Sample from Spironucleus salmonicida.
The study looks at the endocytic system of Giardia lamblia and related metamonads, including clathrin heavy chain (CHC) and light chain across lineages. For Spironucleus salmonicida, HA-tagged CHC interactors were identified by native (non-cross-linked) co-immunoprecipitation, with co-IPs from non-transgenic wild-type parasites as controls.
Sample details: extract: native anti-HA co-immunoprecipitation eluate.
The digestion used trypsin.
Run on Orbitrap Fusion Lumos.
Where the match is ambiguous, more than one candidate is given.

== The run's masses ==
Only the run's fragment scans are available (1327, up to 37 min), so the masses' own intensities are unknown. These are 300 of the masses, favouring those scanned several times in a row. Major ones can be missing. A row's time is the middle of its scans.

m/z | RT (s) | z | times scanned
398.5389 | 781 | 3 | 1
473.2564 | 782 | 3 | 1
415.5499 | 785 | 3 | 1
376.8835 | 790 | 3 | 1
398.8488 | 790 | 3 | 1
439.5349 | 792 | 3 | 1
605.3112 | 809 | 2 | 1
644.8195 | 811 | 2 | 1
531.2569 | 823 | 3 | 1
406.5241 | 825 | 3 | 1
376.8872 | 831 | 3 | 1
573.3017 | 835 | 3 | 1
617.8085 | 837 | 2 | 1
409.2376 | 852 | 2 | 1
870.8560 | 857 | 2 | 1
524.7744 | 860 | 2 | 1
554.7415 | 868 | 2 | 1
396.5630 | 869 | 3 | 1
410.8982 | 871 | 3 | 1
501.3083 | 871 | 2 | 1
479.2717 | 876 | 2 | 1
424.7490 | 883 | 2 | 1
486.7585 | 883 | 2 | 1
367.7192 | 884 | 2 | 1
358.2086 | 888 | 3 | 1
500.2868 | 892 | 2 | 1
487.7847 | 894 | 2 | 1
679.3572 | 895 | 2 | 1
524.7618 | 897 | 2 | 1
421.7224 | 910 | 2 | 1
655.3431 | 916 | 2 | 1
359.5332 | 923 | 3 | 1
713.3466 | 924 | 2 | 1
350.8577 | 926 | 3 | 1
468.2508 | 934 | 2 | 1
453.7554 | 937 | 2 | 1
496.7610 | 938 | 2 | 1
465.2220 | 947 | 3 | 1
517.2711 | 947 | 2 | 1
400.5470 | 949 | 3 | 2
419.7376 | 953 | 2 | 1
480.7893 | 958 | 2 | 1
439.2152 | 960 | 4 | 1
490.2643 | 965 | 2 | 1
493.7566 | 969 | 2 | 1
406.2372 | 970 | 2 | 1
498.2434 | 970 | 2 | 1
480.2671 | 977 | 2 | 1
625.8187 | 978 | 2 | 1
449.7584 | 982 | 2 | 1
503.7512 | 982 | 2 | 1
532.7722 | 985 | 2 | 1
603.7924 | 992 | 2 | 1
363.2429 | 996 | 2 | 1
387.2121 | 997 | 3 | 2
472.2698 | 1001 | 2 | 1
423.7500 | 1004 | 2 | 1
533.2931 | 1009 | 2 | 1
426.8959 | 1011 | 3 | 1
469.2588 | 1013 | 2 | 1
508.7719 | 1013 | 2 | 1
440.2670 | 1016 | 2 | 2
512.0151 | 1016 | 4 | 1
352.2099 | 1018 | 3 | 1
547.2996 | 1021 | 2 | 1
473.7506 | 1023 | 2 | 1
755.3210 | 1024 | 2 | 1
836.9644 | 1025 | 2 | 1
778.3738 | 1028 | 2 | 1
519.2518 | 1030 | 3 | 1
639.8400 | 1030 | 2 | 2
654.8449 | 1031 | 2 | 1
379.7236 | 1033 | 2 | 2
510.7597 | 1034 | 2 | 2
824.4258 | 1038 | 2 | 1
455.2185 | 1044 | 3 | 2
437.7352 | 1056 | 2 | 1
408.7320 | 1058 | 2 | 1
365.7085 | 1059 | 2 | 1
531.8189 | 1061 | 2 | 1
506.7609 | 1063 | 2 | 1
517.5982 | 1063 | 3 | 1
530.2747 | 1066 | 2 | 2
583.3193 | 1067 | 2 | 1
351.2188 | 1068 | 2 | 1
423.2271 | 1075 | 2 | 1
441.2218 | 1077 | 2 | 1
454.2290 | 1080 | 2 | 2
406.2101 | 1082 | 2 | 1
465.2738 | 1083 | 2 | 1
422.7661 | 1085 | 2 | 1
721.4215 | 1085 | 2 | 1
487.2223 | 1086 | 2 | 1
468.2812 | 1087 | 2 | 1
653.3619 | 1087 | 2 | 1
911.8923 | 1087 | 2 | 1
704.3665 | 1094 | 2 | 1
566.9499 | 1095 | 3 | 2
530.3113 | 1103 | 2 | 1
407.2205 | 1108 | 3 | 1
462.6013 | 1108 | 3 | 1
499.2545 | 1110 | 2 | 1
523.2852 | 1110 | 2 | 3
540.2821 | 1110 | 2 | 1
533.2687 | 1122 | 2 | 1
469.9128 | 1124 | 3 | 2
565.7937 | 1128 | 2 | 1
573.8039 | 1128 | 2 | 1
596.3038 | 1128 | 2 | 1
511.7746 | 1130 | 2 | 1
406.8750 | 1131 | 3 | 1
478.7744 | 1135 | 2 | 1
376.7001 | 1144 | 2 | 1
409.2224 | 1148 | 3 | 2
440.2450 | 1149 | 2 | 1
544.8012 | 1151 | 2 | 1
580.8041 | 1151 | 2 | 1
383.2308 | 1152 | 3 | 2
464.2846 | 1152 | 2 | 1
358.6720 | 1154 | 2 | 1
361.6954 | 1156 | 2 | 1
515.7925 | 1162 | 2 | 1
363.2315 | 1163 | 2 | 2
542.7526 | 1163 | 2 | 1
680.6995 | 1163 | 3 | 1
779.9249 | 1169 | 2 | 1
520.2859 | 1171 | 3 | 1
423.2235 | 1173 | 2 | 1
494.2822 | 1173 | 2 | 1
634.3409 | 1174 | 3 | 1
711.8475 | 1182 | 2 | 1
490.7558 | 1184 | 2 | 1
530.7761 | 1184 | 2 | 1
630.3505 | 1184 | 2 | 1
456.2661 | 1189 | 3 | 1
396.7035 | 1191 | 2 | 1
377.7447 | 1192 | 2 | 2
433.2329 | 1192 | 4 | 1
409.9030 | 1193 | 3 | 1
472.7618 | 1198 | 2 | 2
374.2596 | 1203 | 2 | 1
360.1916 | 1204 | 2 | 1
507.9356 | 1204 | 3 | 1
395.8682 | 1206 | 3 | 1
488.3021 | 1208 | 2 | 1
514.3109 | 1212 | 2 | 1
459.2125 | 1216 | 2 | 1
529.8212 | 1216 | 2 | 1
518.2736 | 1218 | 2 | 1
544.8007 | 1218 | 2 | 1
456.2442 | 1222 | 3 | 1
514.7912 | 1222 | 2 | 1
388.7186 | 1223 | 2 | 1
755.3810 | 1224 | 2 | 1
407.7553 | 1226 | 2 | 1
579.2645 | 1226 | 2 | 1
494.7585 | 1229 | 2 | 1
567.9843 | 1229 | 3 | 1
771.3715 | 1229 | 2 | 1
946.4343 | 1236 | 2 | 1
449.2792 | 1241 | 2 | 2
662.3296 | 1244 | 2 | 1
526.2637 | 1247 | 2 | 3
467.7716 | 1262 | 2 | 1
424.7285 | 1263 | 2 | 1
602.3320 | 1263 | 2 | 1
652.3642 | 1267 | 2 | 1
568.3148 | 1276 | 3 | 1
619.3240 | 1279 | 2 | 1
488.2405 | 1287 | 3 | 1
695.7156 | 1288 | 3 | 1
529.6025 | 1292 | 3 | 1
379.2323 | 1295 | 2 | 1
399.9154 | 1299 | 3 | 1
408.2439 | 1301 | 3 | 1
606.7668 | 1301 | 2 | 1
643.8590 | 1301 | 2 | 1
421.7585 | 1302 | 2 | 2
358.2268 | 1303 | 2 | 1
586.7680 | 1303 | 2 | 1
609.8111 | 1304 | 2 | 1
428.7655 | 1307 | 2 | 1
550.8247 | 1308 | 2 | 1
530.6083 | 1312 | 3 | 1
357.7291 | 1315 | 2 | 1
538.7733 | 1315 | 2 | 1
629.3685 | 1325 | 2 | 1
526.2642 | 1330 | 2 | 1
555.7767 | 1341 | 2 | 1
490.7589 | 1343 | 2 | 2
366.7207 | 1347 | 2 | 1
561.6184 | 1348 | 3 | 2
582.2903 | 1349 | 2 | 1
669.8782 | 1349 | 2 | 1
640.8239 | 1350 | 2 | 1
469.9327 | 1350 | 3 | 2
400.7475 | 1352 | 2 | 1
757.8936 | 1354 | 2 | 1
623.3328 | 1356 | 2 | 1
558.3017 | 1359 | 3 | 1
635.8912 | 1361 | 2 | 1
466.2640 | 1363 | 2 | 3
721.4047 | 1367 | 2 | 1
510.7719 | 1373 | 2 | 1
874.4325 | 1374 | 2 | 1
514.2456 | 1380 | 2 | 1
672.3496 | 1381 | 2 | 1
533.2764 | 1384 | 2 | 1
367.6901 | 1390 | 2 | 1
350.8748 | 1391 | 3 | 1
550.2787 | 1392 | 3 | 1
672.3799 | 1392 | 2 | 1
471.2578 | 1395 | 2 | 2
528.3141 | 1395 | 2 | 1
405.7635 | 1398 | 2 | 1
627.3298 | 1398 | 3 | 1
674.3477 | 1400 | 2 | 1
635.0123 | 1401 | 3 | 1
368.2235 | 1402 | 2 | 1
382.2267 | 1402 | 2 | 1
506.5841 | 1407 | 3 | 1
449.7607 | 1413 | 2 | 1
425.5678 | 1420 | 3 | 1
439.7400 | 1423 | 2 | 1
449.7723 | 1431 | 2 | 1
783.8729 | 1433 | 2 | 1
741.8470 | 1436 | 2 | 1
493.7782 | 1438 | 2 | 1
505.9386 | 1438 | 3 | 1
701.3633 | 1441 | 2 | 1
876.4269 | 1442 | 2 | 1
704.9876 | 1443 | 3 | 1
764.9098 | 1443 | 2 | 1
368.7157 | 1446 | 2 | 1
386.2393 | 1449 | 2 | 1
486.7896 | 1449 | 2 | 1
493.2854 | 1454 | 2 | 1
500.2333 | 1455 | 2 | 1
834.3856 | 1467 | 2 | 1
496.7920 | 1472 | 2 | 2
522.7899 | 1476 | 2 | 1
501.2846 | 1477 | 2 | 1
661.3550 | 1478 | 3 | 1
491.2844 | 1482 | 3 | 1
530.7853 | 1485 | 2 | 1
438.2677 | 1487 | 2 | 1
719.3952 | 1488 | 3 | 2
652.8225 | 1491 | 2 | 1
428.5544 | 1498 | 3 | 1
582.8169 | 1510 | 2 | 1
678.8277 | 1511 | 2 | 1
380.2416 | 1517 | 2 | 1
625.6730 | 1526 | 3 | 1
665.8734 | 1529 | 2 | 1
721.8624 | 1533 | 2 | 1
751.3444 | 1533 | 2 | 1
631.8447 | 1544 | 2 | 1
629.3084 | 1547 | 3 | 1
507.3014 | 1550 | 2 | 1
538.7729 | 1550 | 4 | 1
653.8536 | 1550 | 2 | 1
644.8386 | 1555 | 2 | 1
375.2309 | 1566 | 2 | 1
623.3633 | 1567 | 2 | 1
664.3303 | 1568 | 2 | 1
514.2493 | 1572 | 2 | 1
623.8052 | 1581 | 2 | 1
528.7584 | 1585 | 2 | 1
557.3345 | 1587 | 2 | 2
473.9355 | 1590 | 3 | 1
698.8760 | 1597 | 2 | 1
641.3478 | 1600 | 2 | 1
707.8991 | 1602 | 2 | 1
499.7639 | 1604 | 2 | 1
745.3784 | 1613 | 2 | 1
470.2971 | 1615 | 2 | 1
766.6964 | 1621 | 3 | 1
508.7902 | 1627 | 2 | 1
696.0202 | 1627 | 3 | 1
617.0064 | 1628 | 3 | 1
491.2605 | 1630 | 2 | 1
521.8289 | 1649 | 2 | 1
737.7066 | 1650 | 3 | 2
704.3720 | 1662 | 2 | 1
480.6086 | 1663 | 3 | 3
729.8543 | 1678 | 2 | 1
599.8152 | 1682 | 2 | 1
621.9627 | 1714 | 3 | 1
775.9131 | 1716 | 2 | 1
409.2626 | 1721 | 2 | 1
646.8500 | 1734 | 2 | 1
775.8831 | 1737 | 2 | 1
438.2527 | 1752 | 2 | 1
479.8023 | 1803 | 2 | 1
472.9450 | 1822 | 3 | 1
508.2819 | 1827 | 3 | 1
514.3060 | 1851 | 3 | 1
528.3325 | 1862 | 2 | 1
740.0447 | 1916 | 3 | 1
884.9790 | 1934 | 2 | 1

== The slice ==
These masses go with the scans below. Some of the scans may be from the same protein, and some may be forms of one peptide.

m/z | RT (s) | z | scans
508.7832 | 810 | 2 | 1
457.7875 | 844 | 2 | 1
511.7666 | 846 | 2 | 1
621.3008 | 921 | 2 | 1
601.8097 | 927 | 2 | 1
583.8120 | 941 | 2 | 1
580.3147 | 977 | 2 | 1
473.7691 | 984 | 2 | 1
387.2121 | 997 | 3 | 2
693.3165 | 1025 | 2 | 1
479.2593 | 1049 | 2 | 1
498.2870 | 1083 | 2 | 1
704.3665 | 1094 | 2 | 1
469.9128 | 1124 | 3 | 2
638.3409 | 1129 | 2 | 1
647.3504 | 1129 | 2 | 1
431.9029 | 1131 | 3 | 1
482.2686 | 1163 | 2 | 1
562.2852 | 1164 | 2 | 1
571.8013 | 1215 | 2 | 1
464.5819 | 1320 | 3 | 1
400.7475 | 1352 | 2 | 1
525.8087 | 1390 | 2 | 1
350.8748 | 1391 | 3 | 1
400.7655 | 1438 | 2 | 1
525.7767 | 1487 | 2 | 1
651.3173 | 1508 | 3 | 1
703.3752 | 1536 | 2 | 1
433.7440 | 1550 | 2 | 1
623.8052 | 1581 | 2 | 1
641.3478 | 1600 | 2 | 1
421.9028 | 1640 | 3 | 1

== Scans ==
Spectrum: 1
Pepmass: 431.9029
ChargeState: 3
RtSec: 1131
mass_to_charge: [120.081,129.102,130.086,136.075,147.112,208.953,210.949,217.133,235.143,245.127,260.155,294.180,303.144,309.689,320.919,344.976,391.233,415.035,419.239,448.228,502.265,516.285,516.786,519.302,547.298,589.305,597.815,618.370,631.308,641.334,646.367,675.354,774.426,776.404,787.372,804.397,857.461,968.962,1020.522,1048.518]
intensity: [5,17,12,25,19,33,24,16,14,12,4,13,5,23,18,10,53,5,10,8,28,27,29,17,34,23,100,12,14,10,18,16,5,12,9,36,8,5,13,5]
Matched peaks: 147.11 (y1 +K); 294.18 (y2 +F); 391.23 (y3 +P); 516.29 (y8^2); 597.82 (y9^2 +Y); 419.24 (b3 +VYR); 547.30 (b4 +Q); 646.37 (b5 +V); 774.43 (b6 +Q); 129.10 (y1-18); 130.09 (y1-17); 502.27 (y4-18); 631.31 (y5-17); 589.31 (y9-17^2); 245.13 (b2-18); 235.14 (a2); 519.30 (a4); 618.37 (a5); 448.23 (int(YRQ)); 120.08 (immonium F); 136.08 (immonium Y); 516.79 (y8^2 isotope)
Sequences that fit:
#1 VYRQVQEPFK | firm
Protein: Annexin (SS50377_10477, V6LZS9)

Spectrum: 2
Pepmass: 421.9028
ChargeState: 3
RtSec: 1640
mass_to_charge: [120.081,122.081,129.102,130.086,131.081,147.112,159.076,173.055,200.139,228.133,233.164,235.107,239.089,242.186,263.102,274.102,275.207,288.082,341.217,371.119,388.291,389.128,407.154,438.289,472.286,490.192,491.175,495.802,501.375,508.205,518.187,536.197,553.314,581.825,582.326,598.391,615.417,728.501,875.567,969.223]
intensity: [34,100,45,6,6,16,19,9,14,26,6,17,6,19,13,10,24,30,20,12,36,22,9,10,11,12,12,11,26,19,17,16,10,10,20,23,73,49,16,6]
Matched peaks: 147.11 (y1 +K); 275.21 (y2 +K); 388.29 (y3 +L); 501.38 (y4 +I); 615.42 (y5 +N); 728.50 (y6 +I); 875.57 (y7 +F); 438.29 (y7^2); 495.80 (y8^2 +D); 553.31 (y9^2 +D); 581.83 (y10^2 +G); 159.08 (b2 +TG); 274.10 (b3 +D); 389.13 (b4 +D); 536.20 (b5 +F); 129.10 (y1-18); 130.09 (y1-17); 598.39 (y5-17); 371.12 (b4-18); 518.19 (b5-18); 131.08 (a2); 508.21 (a5); 173.06 (int(GD)); 200.14 (int(IN-28)); 228.13 (int(IN)); 235.11 (int(DF-28)); 242.19 (int(LK)); 263.10 (int(DF)); 288.08 (int(GDD)); 341.22 (int(INI)); 120.08 (immonium F)
Sequences that fit:
#1 TGDDFINILKK | firm
Protein: Annexin (SS50377_10477, V6LZS9)

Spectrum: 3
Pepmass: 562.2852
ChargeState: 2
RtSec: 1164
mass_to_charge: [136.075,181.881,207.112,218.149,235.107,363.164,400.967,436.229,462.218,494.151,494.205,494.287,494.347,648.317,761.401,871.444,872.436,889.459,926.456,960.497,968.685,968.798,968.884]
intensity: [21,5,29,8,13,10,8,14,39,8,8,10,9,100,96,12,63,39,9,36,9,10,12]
Matched peaks: 218.15 (y2 +AK); 462.22 (y4 +DE); 648.32 (y6 +SV); 761.40 (y7 +L); 889.46 (y8 +Q); 960.50 (y9 +A); 235.11 (b2 +YA); 363.16 (b3 +Q); 871.44 (y8-18); 872.44 (y8-17); 436.23 (y8-18^2); 207.11 (a2); 136.08 (immonium Y)
Sequences that fit:
#1 YAQLSVDEAK | firm
Protein: Annexin (SS50377_10477, V6LZS9)

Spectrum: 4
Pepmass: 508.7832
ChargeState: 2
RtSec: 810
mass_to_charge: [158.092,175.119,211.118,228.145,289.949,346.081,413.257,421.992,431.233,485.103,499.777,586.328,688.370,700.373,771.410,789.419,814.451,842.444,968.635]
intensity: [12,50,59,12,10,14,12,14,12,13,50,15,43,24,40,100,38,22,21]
Matched peaks: 175.12 (y1 +R); 431.23 (y4 +NAA); 688.37 (y7 +SGI); 789.42 (y8 +T); 228.15 (b2 +AR); 586.33 (b6); 700.37 (b7 +N); 771.41 (b8 +A); 842.44 (b9 +A); 158.09 (y1-17); 211.12 (b2-17); 814.45 (a9); 499.78 (parent-18^2)
Sequences that fit:
#1 ARTSGINAAR | firm
Protein: Ribosomal protein S23 (SS50377_11220, V6LWI2)

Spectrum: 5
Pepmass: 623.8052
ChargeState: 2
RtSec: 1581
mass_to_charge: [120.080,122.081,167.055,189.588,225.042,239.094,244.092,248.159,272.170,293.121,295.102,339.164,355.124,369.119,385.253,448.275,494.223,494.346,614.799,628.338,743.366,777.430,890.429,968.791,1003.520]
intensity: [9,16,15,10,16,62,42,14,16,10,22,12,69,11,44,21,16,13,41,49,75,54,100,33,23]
Matched peaks: 272.17 (y2 +PR); 385.25 (y3 +L); 628.34 (y5 +QD); 743.37 (y6 +D); 890.43 (y7 +F); 1003.52 (y8 +I); 244.09 (b2 +QD); 339.16 (b3-18); 614.80 (parent-18^2); 120.08 (immonium F)
Sequences that fit:
#1 QDIFDQDLPR | firm
Protein: Uncharacterized protein (SS50377_18377, V6LC37)

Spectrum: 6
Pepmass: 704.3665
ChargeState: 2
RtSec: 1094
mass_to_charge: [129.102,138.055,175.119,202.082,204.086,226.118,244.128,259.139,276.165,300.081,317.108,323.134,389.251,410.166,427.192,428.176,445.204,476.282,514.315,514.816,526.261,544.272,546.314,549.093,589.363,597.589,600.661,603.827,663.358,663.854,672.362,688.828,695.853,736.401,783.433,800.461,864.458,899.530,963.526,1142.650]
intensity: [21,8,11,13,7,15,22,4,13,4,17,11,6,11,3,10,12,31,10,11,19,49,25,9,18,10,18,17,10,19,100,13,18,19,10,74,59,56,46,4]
Matched peaks: 175.12 (y1 +R); 276.17 (y2 +T); 389.25 (y3 +I); 476.28 (y4 +S); 589.36 (y5 +I); 736.40 (y6 +M(ox)); 864.46 (y7 +Q); 963.53 (y8 +V); 546.31 (y9^2 +K); 603.83 (y10^2 +D); 202.08 (b2 +SN); 317.11 (b3 +D); 445.20 (b4 +K); 544.27 (b5 +V); 259.14 (y2-17); 800.46 (y7-64); 899.53 (y8-64); 514.32 (y9-64^2); 1142.65 (y10-64); 300.08 (b3-17); 427.19 (b4-18); 428.18 (b4-17); 526.26 (b5-18); 672.36 (parent-64^2); 695.85 (parent-17^2); 244.13 (int(DK)); 514.82 (y9-64^2 isotope)
Sequences that fit:
#1 SNDKVQM(ox)ISITR | firm
Protein: Annexin (SS50377_10477, V6LZS9)

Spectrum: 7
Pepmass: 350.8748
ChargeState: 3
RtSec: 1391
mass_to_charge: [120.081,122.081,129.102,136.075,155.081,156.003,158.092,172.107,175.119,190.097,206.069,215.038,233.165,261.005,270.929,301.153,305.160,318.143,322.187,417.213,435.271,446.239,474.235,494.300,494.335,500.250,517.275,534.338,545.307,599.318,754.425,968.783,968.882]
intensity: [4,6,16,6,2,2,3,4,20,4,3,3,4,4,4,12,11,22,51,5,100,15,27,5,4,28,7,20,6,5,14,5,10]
Matched peaks: 175.12 (y1 +R); 322.19 (y2 +F); 435.27 (y3 +I); 534.34 (y4 +V); 754.43 (y6 +GY); 517.28 (b5); 158.09 (y1-17); 305.16 (y2-17); 500.25 (b5-17); 599.32 (b6-17); 155.08 (int(PG)); 318.14 (int(PGY)); 417.21 (int(PGYV)); 446.24 (int(KPGY)); 120.08 (immonium F); 136.08 (immonium Y)
Sequences that fit:
#1 AKPGYVIFR | firm
Protein: Ribosomal protein L15 (SS50377_12440, V6M2H6)

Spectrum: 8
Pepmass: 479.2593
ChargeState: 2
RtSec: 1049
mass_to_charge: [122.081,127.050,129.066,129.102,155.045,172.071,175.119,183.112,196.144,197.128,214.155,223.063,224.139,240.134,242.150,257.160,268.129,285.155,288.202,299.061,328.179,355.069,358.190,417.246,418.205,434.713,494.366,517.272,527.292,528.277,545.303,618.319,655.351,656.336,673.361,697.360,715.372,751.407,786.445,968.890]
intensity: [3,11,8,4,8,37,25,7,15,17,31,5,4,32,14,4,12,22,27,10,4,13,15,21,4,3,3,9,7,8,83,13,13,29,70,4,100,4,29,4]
Matched peaks: 175.12 (y1 +R); 288.20 (y2 +I); 417.25 (y3 +E); 545.30 (y4 +Q); 673.36 (y5 +Q); 786.45 (y6 +L); 172.07 (b2 +GN); 285.16 (b3 +L); 527.29 (y4-18); 528.28 (y4-17); 655.35 (y5-18); 656.34 (y5-17); 328.18 (y5-18^2); 155.05 (b2-17); 268.13 (b3-17); 257.16 (a3); 214.16 (int(LQ-28)); 242.15 (int(LQ))
Sequences that fit:
#1 GNLQQEIR | firm
Protein: Uncharacterized protein (SS50377_18377, V6LC37)

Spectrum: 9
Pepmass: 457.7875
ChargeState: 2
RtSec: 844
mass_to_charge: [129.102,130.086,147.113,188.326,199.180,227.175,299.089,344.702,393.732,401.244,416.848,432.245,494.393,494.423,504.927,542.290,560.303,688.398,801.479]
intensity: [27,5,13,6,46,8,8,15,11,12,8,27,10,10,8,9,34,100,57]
Matched peaks: 147.11 (y1 +K); 432.25 (y4 +GVE); 560.30 (y5 +Q); 688.40 (y6 +K); 344.70 (y6^2); 801.48 (y7 +L); 401.24 (y7^2); 227.18 (b2 +IL); 129.10 (y1-18); 130.09 (y1-17); 542.29 (y5-18); 199.18 (a2)
Sequences that fit:
#1 ILKQGVEK | good
Protein: Protein phosphatase 2C (SS50377_11943, V6LUM2)

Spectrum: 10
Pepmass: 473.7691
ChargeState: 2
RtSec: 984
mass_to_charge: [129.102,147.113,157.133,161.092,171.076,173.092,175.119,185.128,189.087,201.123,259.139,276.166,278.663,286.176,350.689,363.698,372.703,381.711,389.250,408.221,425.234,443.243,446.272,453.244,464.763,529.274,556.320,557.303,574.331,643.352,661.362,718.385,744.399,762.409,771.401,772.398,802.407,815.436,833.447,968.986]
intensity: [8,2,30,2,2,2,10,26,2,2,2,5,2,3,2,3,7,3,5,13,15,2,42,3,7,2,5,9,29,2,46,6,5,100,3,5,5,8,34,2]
Matched peaks: 175.12 (y1 +R); 276.17 (y2 +T); 389.25 (y3 +L); 446.27 (y4 +G); 574.33 (y5 +Q); 661.36 (y6 +S); 762.41 (y7 +T); 381.71 (y7^2); 833.45 (y8 +A); 185.13 (b2 +LA); 286.18 (b3 +T); 259.14 (y2-17); 556.32 (y5-18); 557.30 (y5-17); 278.66 (y5-18^2); 643.35 (y6-18); 744.40 (y7-18); 372.70 (y7-18^2); 815.44 (y8-18); 408.22 (y8-18^2); 157.13 (a2); 464.76 (parent-18^2); 161.09 (int(TS-28)); 171.08 (int(TS-18)); 173.09 (int(AT)); 189.09 (int(TS))
Sequences that fit:
#1 LATSQGLTR | firm
Protein: Thiosulfate sulfurtransferase (SS50377_15487, V6LIR2)

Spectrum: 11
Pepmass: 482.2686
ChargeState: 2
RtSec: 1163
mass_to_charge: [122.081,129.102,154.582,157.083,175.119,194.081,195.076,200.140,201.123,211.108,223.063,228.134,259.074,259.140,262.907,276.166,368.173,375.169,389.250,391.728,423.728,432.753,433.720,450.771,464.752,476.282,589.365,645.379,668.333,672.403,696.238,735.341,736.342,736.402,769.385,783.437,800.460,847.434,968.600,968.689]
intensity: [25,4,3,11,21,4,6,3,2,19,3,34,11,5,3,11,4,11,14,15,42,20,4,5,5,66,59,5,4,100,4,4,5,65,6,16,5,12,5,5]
Relative to scan 6, this peptide measures about 444.20 Da lighter. Recurring here: that scan's y1, y2, y3, y4, y5 and y6.
Matched peaks: 175.12 (y1 +R); 276.17 (y2 +T); 389.25 (y3 +I); 476.28 (y4 +S); 589.37 (y5 +I); 736.40 (y6 +M(ox)); 228.13 (b2 +VQ); 375.17 (b3 +M(ox)); 259.14 (y2-17); 672.40 (y6-64); 800.46 (y7-64); 847.43 (y7-17); 423.73 (y7-18^2); 211.11 (b2-17); 200.14 (a2); 201.12 (int(IS))
Sequences that fit:
#1 VQM(ox)ISITR | firm
Protein: Annexin (SS50377_10477, V6LZS9)

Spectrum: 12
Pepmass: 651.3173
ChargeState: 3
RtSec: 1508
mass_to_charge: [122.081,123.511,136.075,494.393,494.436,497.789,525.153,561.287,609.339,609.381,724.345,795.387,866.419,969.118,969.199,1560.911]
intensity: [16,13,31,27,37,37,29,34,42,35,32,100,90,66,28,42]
Matched peaks: 561.29 (y5); 724.35 (y6 +Y); 795.39 (y7 +A); 866.42 (y8 +A); 136.08 (immonium Y)
Sequences that fit:
#1 LHGDSITQAYAAYGDIEK | tentative
Protein: Annexin (SS50377_10477, V6LZS9), if the peptide is right

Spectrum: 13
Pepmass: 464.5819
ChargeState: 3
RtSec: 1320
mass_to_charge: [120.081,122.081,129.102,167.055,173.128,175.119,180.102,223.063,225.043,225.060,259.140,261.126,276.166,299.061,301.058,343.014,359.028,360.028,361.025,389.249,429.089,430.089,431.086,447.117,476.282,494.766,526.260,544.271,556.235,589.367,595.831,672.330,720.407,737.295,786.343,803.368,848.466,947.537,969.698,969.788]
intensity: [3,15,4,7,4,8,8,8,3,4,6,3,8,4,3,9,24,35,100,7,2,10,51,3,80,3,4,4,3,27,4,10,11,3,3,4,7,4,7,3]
Against scan 6, this peptide measures about 15.99 Da lighter. The peaks in common include scan 6's b5, y1, y2, y3, y4 and y5. Moved by the same mass, divided by the ion's charge: scan 6's y6 to 720.41, y7 to 848.47, y8 to 947.54, y10^2 to 595.83.
Matched peaks: 175.12 (y1 +R); 276.17 (y2 +T); 389.25 (y3 +I); 476.28 (y4 +S); 589.37 (y5 +I); 720.41 (y6 +M); 848.47 (y7 +Q); 947.54 (y8 +V); 595.83 (y10^2 +DK); 544.27 (b5); 672.33 (b6 +Q); 803.37 (b7 +M); 259.14 (y2-17); 526.26 (b5-18); 786.34 (b7-17)
Sequences that fit:
#1 SNDKVQMISITR | firm
Protein: Annexin (SS50377_10477, V6LZS9)

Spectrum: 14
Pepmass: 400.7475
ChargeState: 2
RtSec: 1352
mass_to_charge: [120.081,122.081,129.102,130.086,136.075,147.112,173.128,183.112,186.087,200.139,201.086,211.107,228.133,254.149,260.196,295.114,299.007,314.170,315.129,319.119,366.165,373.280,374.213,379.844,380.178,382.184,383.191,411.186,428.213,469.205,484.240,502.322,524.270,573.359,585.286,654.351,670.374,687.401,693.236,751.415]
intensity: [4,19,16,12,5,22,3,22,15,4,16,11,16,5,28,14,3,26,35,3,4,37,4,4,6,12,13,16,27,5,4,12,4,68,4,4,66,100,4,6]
Matched peaks: 147.11 (y1 +K); 260.20 (y2 +L); 373.28 (y3 +L); 502.32 (y4 +E); 573.36 (y5 +A); 687.40 (y6 +N); 228.13 (b2 +LN); 428.21 (b4 +AE); 129.10 (y1-18); 130.09 (y1-17); 670.37 (y6-17); 211.11 (b2-17); 411.19 (b4-17); 524.27 (b5-17); 200.14 (a2); 186.09 (int(NA)); 201.09 (int(AE)); 314.17 (int(AEL)); 315.13 (int(NAE))
Sequences that fit:
#1 LNAELLK | firm
Protein: Uncharacterized protein (SS50377_18377, V6LC37)

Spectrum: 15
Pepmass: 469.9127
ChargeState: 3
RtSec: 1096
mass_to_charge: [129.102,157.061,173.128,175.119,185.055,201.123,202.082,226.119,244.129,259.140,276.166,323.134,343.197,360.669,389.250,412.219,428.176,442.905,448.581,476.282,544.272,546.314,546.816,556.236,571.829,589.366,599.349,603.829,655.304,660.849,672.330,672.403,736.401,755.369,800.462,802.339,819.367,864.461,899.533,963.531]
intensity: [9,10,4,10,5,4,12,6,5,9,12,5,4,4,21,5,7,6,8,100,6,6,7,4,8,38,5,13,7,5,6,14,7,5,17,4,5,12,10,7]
Same neutral mass as scan 6, at another charge and at about the same time. The peaks in common include that scan's y3, y4, y5, y6, y7, y8, y9^2 and y10^2.
Matched peaks: 175.12 (y1 +R); 276.17 (y2 +T); 389.25 (y3 +I); 476.28 (y4 +S); 589.37 (y5 +I); 736.40 (y6 +M(ox)); 864.46 (y7 +Q); 963.53 (y8 +V); 546.31 (y9^2 +K); 603.83 (y10^2 +D); 660.85 (y11^2 +N); 202.08 (b2 +SN); 544.27 (b5 +DKV); 672.33 (b6 +Q); 819.37 (b7 +M(ox)); 259.14 (y2-17); 672.40 (y6-64); 800.46 (y7-64); 899.53 (y8-64); 571.83 (y10-64^2); 185.06 (b2-17); 428.18 (b4-17); 655.30 (b6-17); 755.37 (b7-64); 802.34 (b7-17); 448.58 (parent-64^3); 173.13 (int(IS-28)); 201.12 (int(IS)); 244.13 (int(DK)); 343.20 (int(DKV)); 546.82 (y9^2 isotope)
Sequences that fit:
#1 SNDKVQM(ox)ISITR | firm
Protein: Annexin (SS50377_10477, V6LZS9)

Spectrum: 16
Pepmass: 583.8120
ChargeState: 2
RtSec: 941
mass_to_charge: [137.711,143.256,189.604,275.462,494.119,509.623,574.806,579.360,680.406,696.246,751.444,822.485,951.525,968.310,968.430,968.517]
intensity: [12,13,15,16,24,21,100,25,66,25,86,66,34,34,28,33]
Matched peaks: 579.36 (y4); 680.41 (y5 +T); 751.44 (y6 +A); 822.49 (y7 +A); 951.53 (y8 +E); 574.81 (parent-18^2)
Sequences that fit:
#1 QSEAATYIKR | firm
Protein: Ribosomal protein L15 (SS50377_12440, V6M2H6)

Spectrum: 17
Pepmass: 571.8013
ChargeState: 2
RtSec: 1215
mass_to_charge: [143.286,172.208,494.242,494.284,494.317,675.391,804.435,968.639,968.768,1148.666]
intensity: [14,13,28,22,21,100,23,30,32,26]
Matched peaks: 675.39 (y5); 804.44 (y6 +E)
Sequences that fit:
#1 (pyro)-QVQEPFKQR | good
Protein: Annexin (SS50377_10477, V6LZS9)

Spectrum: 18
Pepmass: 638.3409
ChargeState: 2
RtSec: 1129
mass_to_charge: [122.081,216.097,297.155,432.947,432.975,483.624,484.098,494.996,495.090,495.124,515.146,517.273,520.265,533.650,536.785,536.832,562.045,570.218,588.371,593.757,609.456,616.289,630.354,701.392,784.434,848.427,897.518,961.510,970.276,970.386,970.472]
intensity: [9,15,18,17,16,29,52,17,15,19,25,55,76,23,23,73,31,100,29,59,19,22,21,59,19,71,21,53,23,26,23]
Matched peaks: 517.27 (y4); 630.35 (y5 +L); 701.39 (y6 +A); 848.43 (y7 +M(ox)); 961.51 (y8 +L); 784.43 (y7-64); 897.52 (y8-64); 297.16 (b3-18)
Sequences that fit:
#1 VSQLM(ox)ALNQQK | firm
Protein: Ribosomal protein L36 (SS50377_13794, V6LZF4)

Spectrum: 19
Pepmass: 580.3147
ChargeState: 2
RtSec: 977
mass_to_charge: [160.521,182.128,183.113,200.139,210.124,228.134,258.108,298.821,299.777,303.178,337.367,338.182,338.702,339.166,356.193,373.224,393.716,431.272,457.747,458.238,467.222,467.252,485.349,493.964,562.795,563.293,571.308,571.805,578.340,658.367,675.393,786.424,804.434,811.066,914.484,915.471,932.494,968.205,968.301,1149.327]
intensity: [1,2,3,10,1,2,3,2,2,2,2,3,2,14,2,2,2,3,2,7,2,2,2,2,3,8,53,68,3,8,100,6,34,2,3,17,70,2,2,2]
Matched peaks: 303.18 (y2 +QR); 431.27 (y3 +K); 578.34 (y4 +F); 675.39 (y5 +P); 804.43 (y6 +E); 932.49 (y7 +Q); 228.13 (b2 +QV); 356.19 (b3 +Q); 658.37 (y5-17); 786.42 (y6-18); 393.72 (y6-18^2); 914.48 (y7-18); 915.47 (y7-17); 457.75 (y7-18^2); 458.24 (y7-17^2); 210.12 (b2-18); 338.18 (b3-18); 339.17 (b3-17); 467.22 (b4-18); 200.14 (a2); 571.31 (parent-18^2); 571.81 (parent-17^2); 258.11 (int(QE)); 373.22 (int(PFK))
Sequences that fit:
#1 QVQEPFKQR | firm
Protein: Annexin (SS50377_10477, V6LZS9)

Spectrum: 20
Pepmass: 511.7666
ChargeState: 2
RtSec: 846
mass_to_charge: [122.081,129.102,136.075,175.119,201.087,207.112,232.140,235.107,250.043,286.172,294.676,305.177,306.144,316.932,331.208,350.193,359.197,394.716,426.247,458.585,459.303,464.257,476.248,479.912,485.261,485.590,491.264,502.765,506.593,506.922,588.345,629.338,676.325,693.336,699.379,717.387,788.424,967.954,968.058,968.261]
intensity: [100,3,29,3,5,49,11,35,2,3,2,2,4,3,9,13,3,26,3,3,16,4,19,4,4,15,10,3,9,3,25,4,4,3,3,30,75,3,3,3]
Matched peaks: 175.12 (y1 +R); 232.14 (y2 +G); 331.21 (y3 +V); 459.30 (y4 +K); 588.35 (y5 +E); 294.68 (y5^2); 717.39 (y6 +E); 359.20 (y6^2); 788.42 (y7 +A); 394.72 (y7^2); 476.25 (y8^2 +Y); 235.11 (b2 +AY); 306.14 (b3 +A); 699.38 (y6-18); 350.19 (y6-18^2); 207.11 (a2); 502.77 (parent-18^2); 201.09 (int(AE)); 136.08 (immonium Y)
Sequences that fit:
#1 AYAEEKVGR | firm
Protein: Ribosomal protein L15 (SS50377_12440, V6M2H6)

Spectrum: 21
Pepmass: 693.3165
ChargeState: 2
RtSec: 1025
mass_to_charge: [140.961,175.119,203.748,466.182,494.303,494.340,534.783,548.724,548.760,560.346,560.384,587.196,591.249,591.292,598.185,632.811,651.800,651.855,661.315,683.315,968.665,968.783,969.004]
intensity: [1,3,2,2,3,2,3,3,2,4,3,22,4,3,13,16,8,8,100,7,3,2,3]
Matched peaks: -
Sequences that fit: not identified

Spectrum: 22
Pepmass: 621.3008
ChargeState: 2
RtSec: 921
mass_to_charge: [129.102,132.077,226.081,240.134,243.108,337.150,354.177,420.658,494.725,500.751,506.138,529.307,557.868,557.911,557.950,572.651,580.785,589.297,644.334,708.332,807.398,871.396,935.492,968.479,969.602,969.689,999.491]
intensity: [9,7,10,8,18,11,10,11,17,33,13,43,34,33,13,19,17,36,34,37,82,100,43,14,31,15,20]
Matched peaks: 708.33 (y6); 871.40 (y7 +Y); 999.49 (y8 +K); 243.11 (b2 +NQ); 529.31 (y5-64); 644.33 (y6-64); 807.40 (y7-64); 935.49 (y8-64); 226.08 (b2-17); 354.18 (b3-17)
Sequences that fit:
#1 NQKYDTLM(ox)GR | good
Protein: Uncharacterized protein (SS50377_18377, V6LC37)

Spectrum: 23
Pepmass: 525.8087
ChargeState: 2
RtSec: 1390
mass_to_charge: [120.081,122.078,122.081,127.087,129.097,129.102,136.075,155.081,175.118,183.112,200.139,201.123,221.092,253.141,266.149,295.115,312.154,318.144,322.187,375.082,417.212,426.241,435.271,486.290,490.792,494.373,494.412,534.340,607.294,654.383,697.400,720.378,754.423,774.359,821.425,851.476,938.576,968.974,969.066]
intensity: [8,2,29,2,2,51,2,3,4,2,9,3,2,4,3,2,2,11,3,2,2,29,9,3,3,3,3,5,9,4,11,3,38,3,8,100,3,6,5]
Same neutral mass as scan 7, at another charge and at about the same time. The peaks in common include scan 7's y1, y2, y3, y4 and y6.
Matched peaks: 175.12 (y1 +R); 322.19 (y2 +F); 435.27 (y3 +I); 534.34 (y4 +V); 697.40 (y5 +Y); 754.42 (y6 +G); 851.48 (y7 +P); 426.24 (y7^2); 200.14 (b2 +AK); 183.11 (b2-17); 127.09 (int(PG-28)); 155.08 (int(PG)); 221.09 (int(GY)); 318.14 (int(PGY)); 417.21 (int(PGYV)); 120.08 (immonium F); 136.08 (immonium Y)
Sequences that fit:
#1 AKPGYVIFR | firm
Protein: Ribosomal protein L15 (SS50377_12440, V6M2H6)

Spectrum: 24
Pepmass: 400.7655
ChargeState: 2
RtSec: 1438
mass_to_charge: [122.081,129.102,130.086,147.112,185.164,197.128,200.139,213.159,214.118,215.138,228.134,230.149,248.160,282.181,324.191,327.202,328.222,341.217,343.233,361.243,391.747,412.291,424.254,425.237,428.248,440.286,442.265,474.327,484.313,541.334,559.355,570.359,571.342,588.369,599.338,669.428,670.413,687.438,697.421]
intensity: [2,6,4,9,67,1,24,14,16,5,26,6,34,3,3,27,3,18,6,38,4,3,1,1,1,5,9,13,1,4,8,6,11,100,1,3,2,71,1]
Matched peaks: 147.11 (y1 +K); 248.16 (y2 +T); 361.24 (y3 +L); 474.33 (y4 +I); 588.37 (y5 +N); 687.44 (y6 +V); 213.16 (b2 +IV); 327.20 (b3 +N); 440.29 (b4 +I); 129.10 (y1-18); 130.09 (y1-17); 230.15 (y2-18); 343.23 (y3-18); 570.36 (y5-18); 571.34 (y5-17); 669.43 (y6-18); 670.41 (y6-17); 185.16 (a2); 412.29 (a4); 197.13 (int(LT-18)); 200.14 (int(NI-28)); 214.12 (int(VN)); 215.14 (int(LT)); 228.13 (int(NI)); 328.22 (int(ILT)); 341.22 (int(NIL)); 442.27 (int(NILT))
Sequences that fit:
#1 IVNILTK | firm
Protein: Annexin (SS50377_10477, V6LZS9)

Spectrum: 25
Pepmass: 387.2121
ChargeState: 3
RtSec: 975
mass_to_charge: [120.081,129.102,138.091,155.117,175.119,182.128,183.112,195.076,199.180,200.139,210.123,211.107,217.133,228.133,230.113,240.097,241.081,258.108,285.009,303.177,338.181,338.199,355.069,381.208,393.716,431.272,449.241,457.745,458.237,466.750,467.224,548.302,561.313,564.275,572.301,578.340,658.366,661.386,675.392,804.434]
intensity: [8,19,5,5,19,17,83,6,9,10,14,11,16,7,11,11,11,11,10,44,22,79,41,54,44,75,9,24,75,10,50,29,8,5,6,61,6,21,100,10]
Same neutral mass as scan 19, in a different charge state and at about the same time. The peaks in common include scan 19's b2, y2, y3, y4, y5 and y6.
Matched peaks: 175.12 (y1 +R); 303.18 (y2 +Q); 431.27 (y3 +K); 578.34 (y4 +F); 675.39 (y5 +P); 338.20 (y5^2); 804.43 (y6 +E); 466.75 (y7^2 +Q); 228.13 (b2 +QV); 561.31 (y4-17); 658.37 (y5-17); 393.72 (y6-18^2); 457.75 (y7-18^2); 458.24 (y7-17^2); 210.12 (b2-18); 211.11 (b2-17); 338.18 (b3-18); 467.22 (b4-18); 564.28 (b5-18); 200.14 (a2); 381.21 (parent-18^3); 230.11 (int(QE-28)); 240.10 (int(QE-18)); 258.11 (int(QE)); 120.08 (immonium F)
Sequences that fit:
#1 QVQEPFKQR | firm
Protein: Annexin (SS50377_10477, V6LZS9)

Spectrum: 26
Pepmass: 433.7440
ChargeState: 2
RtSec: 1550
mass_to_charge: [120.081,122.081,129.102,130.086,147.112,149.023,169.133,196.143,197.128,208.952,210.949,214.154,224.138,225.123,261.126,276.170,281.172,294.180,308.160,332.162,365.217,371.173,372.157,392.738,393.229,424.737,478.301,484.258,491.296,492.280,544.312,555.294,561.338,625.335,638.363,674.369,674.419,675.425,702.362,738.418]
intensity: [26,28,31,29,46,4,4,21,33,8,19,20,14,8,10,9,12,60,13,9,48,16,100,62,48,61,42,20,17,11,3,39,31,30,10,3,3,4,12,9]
Matched peaks: 147.11 (y1 +K); 294.18 (y2 +F); 365.22 (y3 +A); 478.30 (y4 +L); 625.34 (y5 +M(ox)); 738.42 (y6 +L); 129.10 (y1-18); 130.09 (y1-17); 276.17 (y2-18); 561.34 (y5-64); 674.42 (y6-64); 224.14 (b2-18); 225.12 (b2-17); 371.17 (b3-18); 372.16 (b3-17); 484.26 (b4-18); 555.29 (b5-18); 702.36 (b6-18); 214.15 (a2); 424.74 (parent-18^2); 261.13 (int(LM(ox))); 332.16 (int(M(ox)LA)); 120.08 (immonium F)
Sequences that fit:
#1 QLM(ox)LAFK | firm
Protein: Annexin (SS50377_10477, V6LZS9)

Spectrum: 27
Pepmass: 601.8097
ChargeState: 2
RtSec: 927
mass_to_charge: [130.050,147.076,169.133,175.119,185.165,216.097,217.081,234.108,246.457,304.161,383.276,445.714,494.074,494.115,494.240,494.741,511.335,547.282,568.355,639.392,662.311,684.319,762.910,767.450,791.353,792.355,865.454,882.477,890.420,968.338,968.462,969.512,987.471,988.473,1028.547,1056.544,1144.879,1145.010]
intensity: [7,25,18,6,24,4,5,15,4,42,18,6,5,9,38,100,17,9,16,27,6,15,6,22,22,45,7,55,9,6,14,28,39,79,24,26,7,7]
Matched peaks: 147.08 (y1 +Q); 234.11 (y2 +S); 383.28 (b3 +RLI); 511.34 (b4 +Q); 568.36 (b5 +G); 639.39 (b6 +A); 767.45 (b7 +Q); 882.48 (b8 +D); 969.51 (b9 +S); 1056.54 (b10 +S); 130.05 (y1-17); 216.10 (y2-18); 217.08 (y2-17); 865.45 (b8-17); 1028.55 (a10)
Sequences that fit:
#1 RLIQGAQDSSQ | firm
Protein: Eukaryotic initiation factor 4E (SS50377_16175, V6LH42)

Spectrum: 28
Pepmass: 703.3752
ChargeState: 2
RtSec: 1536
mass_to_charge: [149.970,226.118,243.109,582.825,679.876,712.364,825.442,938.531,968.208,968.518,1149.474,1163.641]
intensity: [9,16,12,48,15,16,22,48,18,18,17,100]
Matched peaks: 712.36 (y6); 825.44 (y7 +I); 938.53 (y8 +L); 1163.64 (y10 +PQ); 243.11 (b2 +NQ); 226.12 (int(QP))
Sequences that fit:
#1 NQPQLISTTFTR | good
Protein: Uncharacterized protein (SS50377_16322, V6LI67)

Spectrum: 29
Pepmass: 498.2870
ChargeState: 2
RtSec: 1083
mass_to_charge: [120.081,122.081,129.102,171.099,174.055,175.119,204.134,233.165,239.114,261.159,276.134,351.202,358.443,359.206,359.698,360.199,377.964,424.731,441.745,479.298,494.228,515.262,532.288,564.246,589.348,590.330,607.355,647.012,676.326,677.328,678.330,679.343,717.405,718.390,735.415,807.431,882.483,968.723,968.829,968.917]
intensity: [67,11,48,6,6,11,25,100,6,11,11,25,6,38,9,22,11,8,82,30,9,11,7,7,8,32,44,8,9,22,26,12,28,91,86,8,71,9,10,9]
Matched peaks: 204.13 (y2 +GK); 351.20 (y3 +F); 479.30 (y4 +K); 607.36 (y5 +Q); 735.42 (y6 +Q); 882.48 (y7 +F); 441.75 (y7^2); 261.16 (b2 +IF); 129.10 (y1-18); 590.33 (y5-17); 718.39 (y6-17); 359.70 (y6-17^2); 233.17 (a2); 276.13 (int(FQ)); 532.29 (int(FQQK)); 120.08 (immonium F)
Sequences that fit:
#1 IFQQKFGK | firm
Protein: Annexin (SS50377_10477, V6LZS9)

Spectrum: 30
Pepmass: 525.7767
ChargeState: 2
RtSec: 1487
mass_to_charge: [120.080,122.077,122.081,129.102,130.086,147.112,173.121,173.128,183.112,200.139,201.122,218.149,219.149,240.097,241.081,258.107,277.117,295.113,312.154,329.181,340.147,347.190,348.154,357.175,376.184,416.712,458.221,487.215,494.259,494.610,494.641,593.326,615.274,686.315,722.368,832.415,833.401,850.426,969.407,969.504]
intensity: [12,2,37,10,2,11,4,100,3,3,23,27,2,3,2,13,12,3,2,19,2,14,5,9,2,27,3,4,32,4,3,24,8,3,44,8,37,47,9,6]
Matched peaks: 147.11 (y1 +K); 218.15 (y2 +A); 347.19 (y3 +E); 494.26 (y4 +F); 593.33 (y5 +V); 722.37 (y6 +E); 850.43 (y7 +Q); 201.12 (b2 +SL); 329.18 (b3 +Q); 458.22 (b4 +E); 833.40 (b7 +VFE); 129.10 (y1-18); 130.09 (y1-17); 200.14 (y2-18); 832.42 (y7-18); 416.71 (y7-18^2); 183.11 (b2-18); 312.15 (b3-17); 173.13 (a2); 240.10 (int(QE-18)); 258.11 (int(QE)); 277.12 (int(FE)); 348.15 (int(FEA)); 357.18 (int(QEV)); 376.18 (int(EVF)); 120.08 (immonium F)
Sequences that fit:
#1 SLQEVFEAK | firm
Protein: Uncharacterized protein (SS50377_18377, V6LC37)

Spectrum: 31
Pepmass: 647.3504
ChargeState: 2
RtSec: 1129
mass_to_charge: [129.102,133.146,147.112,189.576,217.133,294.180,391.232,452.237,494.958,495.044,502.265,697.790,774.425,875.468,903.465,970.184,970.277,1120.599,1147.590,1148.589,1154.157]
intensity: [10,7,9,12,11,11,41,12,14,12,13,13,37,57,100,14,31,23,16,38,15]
Same neutral mass as scan 1, at another charge and at about the same time. Shared peaks include scan 1's b6, y1, y2 and y3.
Matched peaks: 147.11 (y1 +K); 294.18 (y2 +F); 391.23 (y3 +P); 875.47 (y7); 774.43 (b6); 903.47 (b7 +E); 452.24 (b7^2); 1147.59 (b9 +PF); 129.10 (y1-18); 502.27 (y4-18)
Sequences that fit:
#1 VYRQVQEPFK | firm
Protein: Annexin (SS50377_10477, V6LZS9)

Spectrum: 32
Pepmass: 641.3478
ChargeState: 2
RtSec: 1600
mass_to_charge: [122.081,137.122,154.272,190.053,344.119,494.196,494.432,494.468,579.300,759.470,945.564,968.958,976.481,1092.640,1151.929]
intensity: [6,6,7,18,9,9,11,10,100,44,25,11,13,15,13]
Matched peaks: 759.47 (y7); 945.56 (y9 +SV); 1092.64 (y10 +F); 190.05 (b1 +(ac)-M(ox))
Sequences that fit:
#1 (ac)-M(ox)FSVLGSNIKK | good
Protein: Uncharacterized protein (SS50377_12152, V6LU39)

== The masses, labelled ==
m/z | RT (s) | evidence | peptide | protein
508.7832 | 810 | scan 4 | ARTSGINAAR | Ribosomal protein S23 (V6LWI2)
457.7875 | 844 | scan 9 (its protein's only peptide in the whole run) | ILKQGVEK | Protein phosphatase 2C (V6LUM2) (rests on one peptide)
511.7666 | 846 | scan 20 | AYAEEKVGR | Ribosomal protein L15 (V6M2H6)
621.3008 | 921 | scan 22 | NQKYDTLM(ox)GR | Uncharacterized protein (V6LC37)
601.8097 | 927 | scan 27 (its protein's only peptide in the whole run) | RLIQGAQDSSQ | Eukaryotic initiation factor 4E (V6LH42) (rests on one peptide)
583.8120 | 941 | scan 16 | QSEAATYIKR | Ribosomal protein L15 (V6M2H6)
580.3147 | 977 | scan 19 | QVQEPFKQR | Annexin (V6LZS9)
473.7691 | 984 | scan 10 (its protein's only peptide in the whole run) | LATSQGLTR | Thiosulfate sulfurtransferase (V6LIR2) (rests on one peptide)
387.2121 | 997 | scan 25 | QVQEPFKQR | Annexin (V6LZS9)
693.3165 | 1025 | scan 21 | unlabelled | -
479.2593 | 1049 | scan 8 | GNLQQEIR | Uncharacterized protein (V6LC37)
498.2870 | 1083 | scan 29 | IFQQKFGK | Annexin (V6LZS9)
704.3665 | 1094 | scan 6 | SNDKVQM(ox)ISITR | Annexin (V6LZS9)
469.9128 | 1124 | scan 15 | SNDKVQM(ox)ISITR | Annexin (V6LZS9)
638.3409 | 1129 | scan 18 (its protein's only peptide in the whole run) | VSQLM(ox)ALNQQK | Ribosomal protein L36 (V6LZF4) (rests on one peptide)
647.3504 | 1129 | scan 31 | VYRQVQEPFK | Annexin (V6LZS9)
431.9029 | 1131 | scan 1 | VYRQVQEPFK | Annexin (V6LZS9)
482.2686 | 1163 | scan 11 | VQM(ox)ISITR | Annexin (V6LZS9)
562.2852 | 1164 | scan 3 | YAQLSVDEAK | Annexin (V6LZS9)
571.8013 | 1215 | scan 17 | (pyro)-QVQEPFKQR | Annexin (V6LZS9)
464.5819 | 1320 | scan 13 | SNDKVQMISITR | Annexin (V6LZS9)
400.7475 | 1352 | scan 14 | LNAELLK | Uncharacterized protein (V6LC37)
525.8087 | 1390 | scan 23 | AKPGYVIFR | Ribosomal protein L15 (V6M2H6)
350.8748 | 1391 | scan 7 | AKPGYVIFR | Ribosomal protein L15 (V6M2H6)
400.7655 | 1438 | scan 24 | IVNILTK | Annexin (V6LZS9)
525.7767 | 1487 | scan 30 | SLQEVFEAK | Uncharacterized protein (V6LC37)
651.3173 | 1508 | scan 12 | LHGDSITQAYAAYGDIEK (uncertain) | Annexin (V6LZS9), if the peptide is right
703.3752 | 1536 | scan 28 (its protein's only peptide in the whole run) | NQPQLISTTFTR | Uncharacterized protein (V6LI67) (rests on one peptide)
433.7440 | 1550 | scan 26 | QLM(ox)LAFK | Annexin (V6LZS9)
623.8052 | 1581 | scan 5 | QDIFDQDLPR | Uncharacterized protein (V6LC37)
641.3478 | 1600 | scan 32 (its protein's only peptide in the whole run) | (ac)-M(ox)FSVLGSNIKK | Uncharacterized protein (V6LU39) (rests on one peptide)
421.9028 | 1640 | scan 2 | TGDDFINILKK | Annexin (V6LZS9)

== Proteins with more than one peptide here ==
- Scans 1, 2, 3, 6, 11, 13, 15, 17, 19, 24, 25, 26, 29 and 31: 9 peptides of Annexin (SS50377_10477, V6LZS9). These scans cover residues 7-16, 32-43, 56-63, 188-194, 199-221 and 248-254 of its 311 residues. Scan 12 may belong here too.
- Scans 5, 8, 14, 22 and 30: 5 peptides of Uncharacterized protein (SS50377_18377, V6LC37). These scans cover residues 28-37, 76-84, 93-100, 143-152 and 211-217 of its 248 residues.
- Scans 7, 16, 20 and 23: 3 peptides of Ribosomal protein L15 (SS50377_12440, V6M2H6). These scans cover residues 15-24, 55-63 and 100-108 of its 204 residues.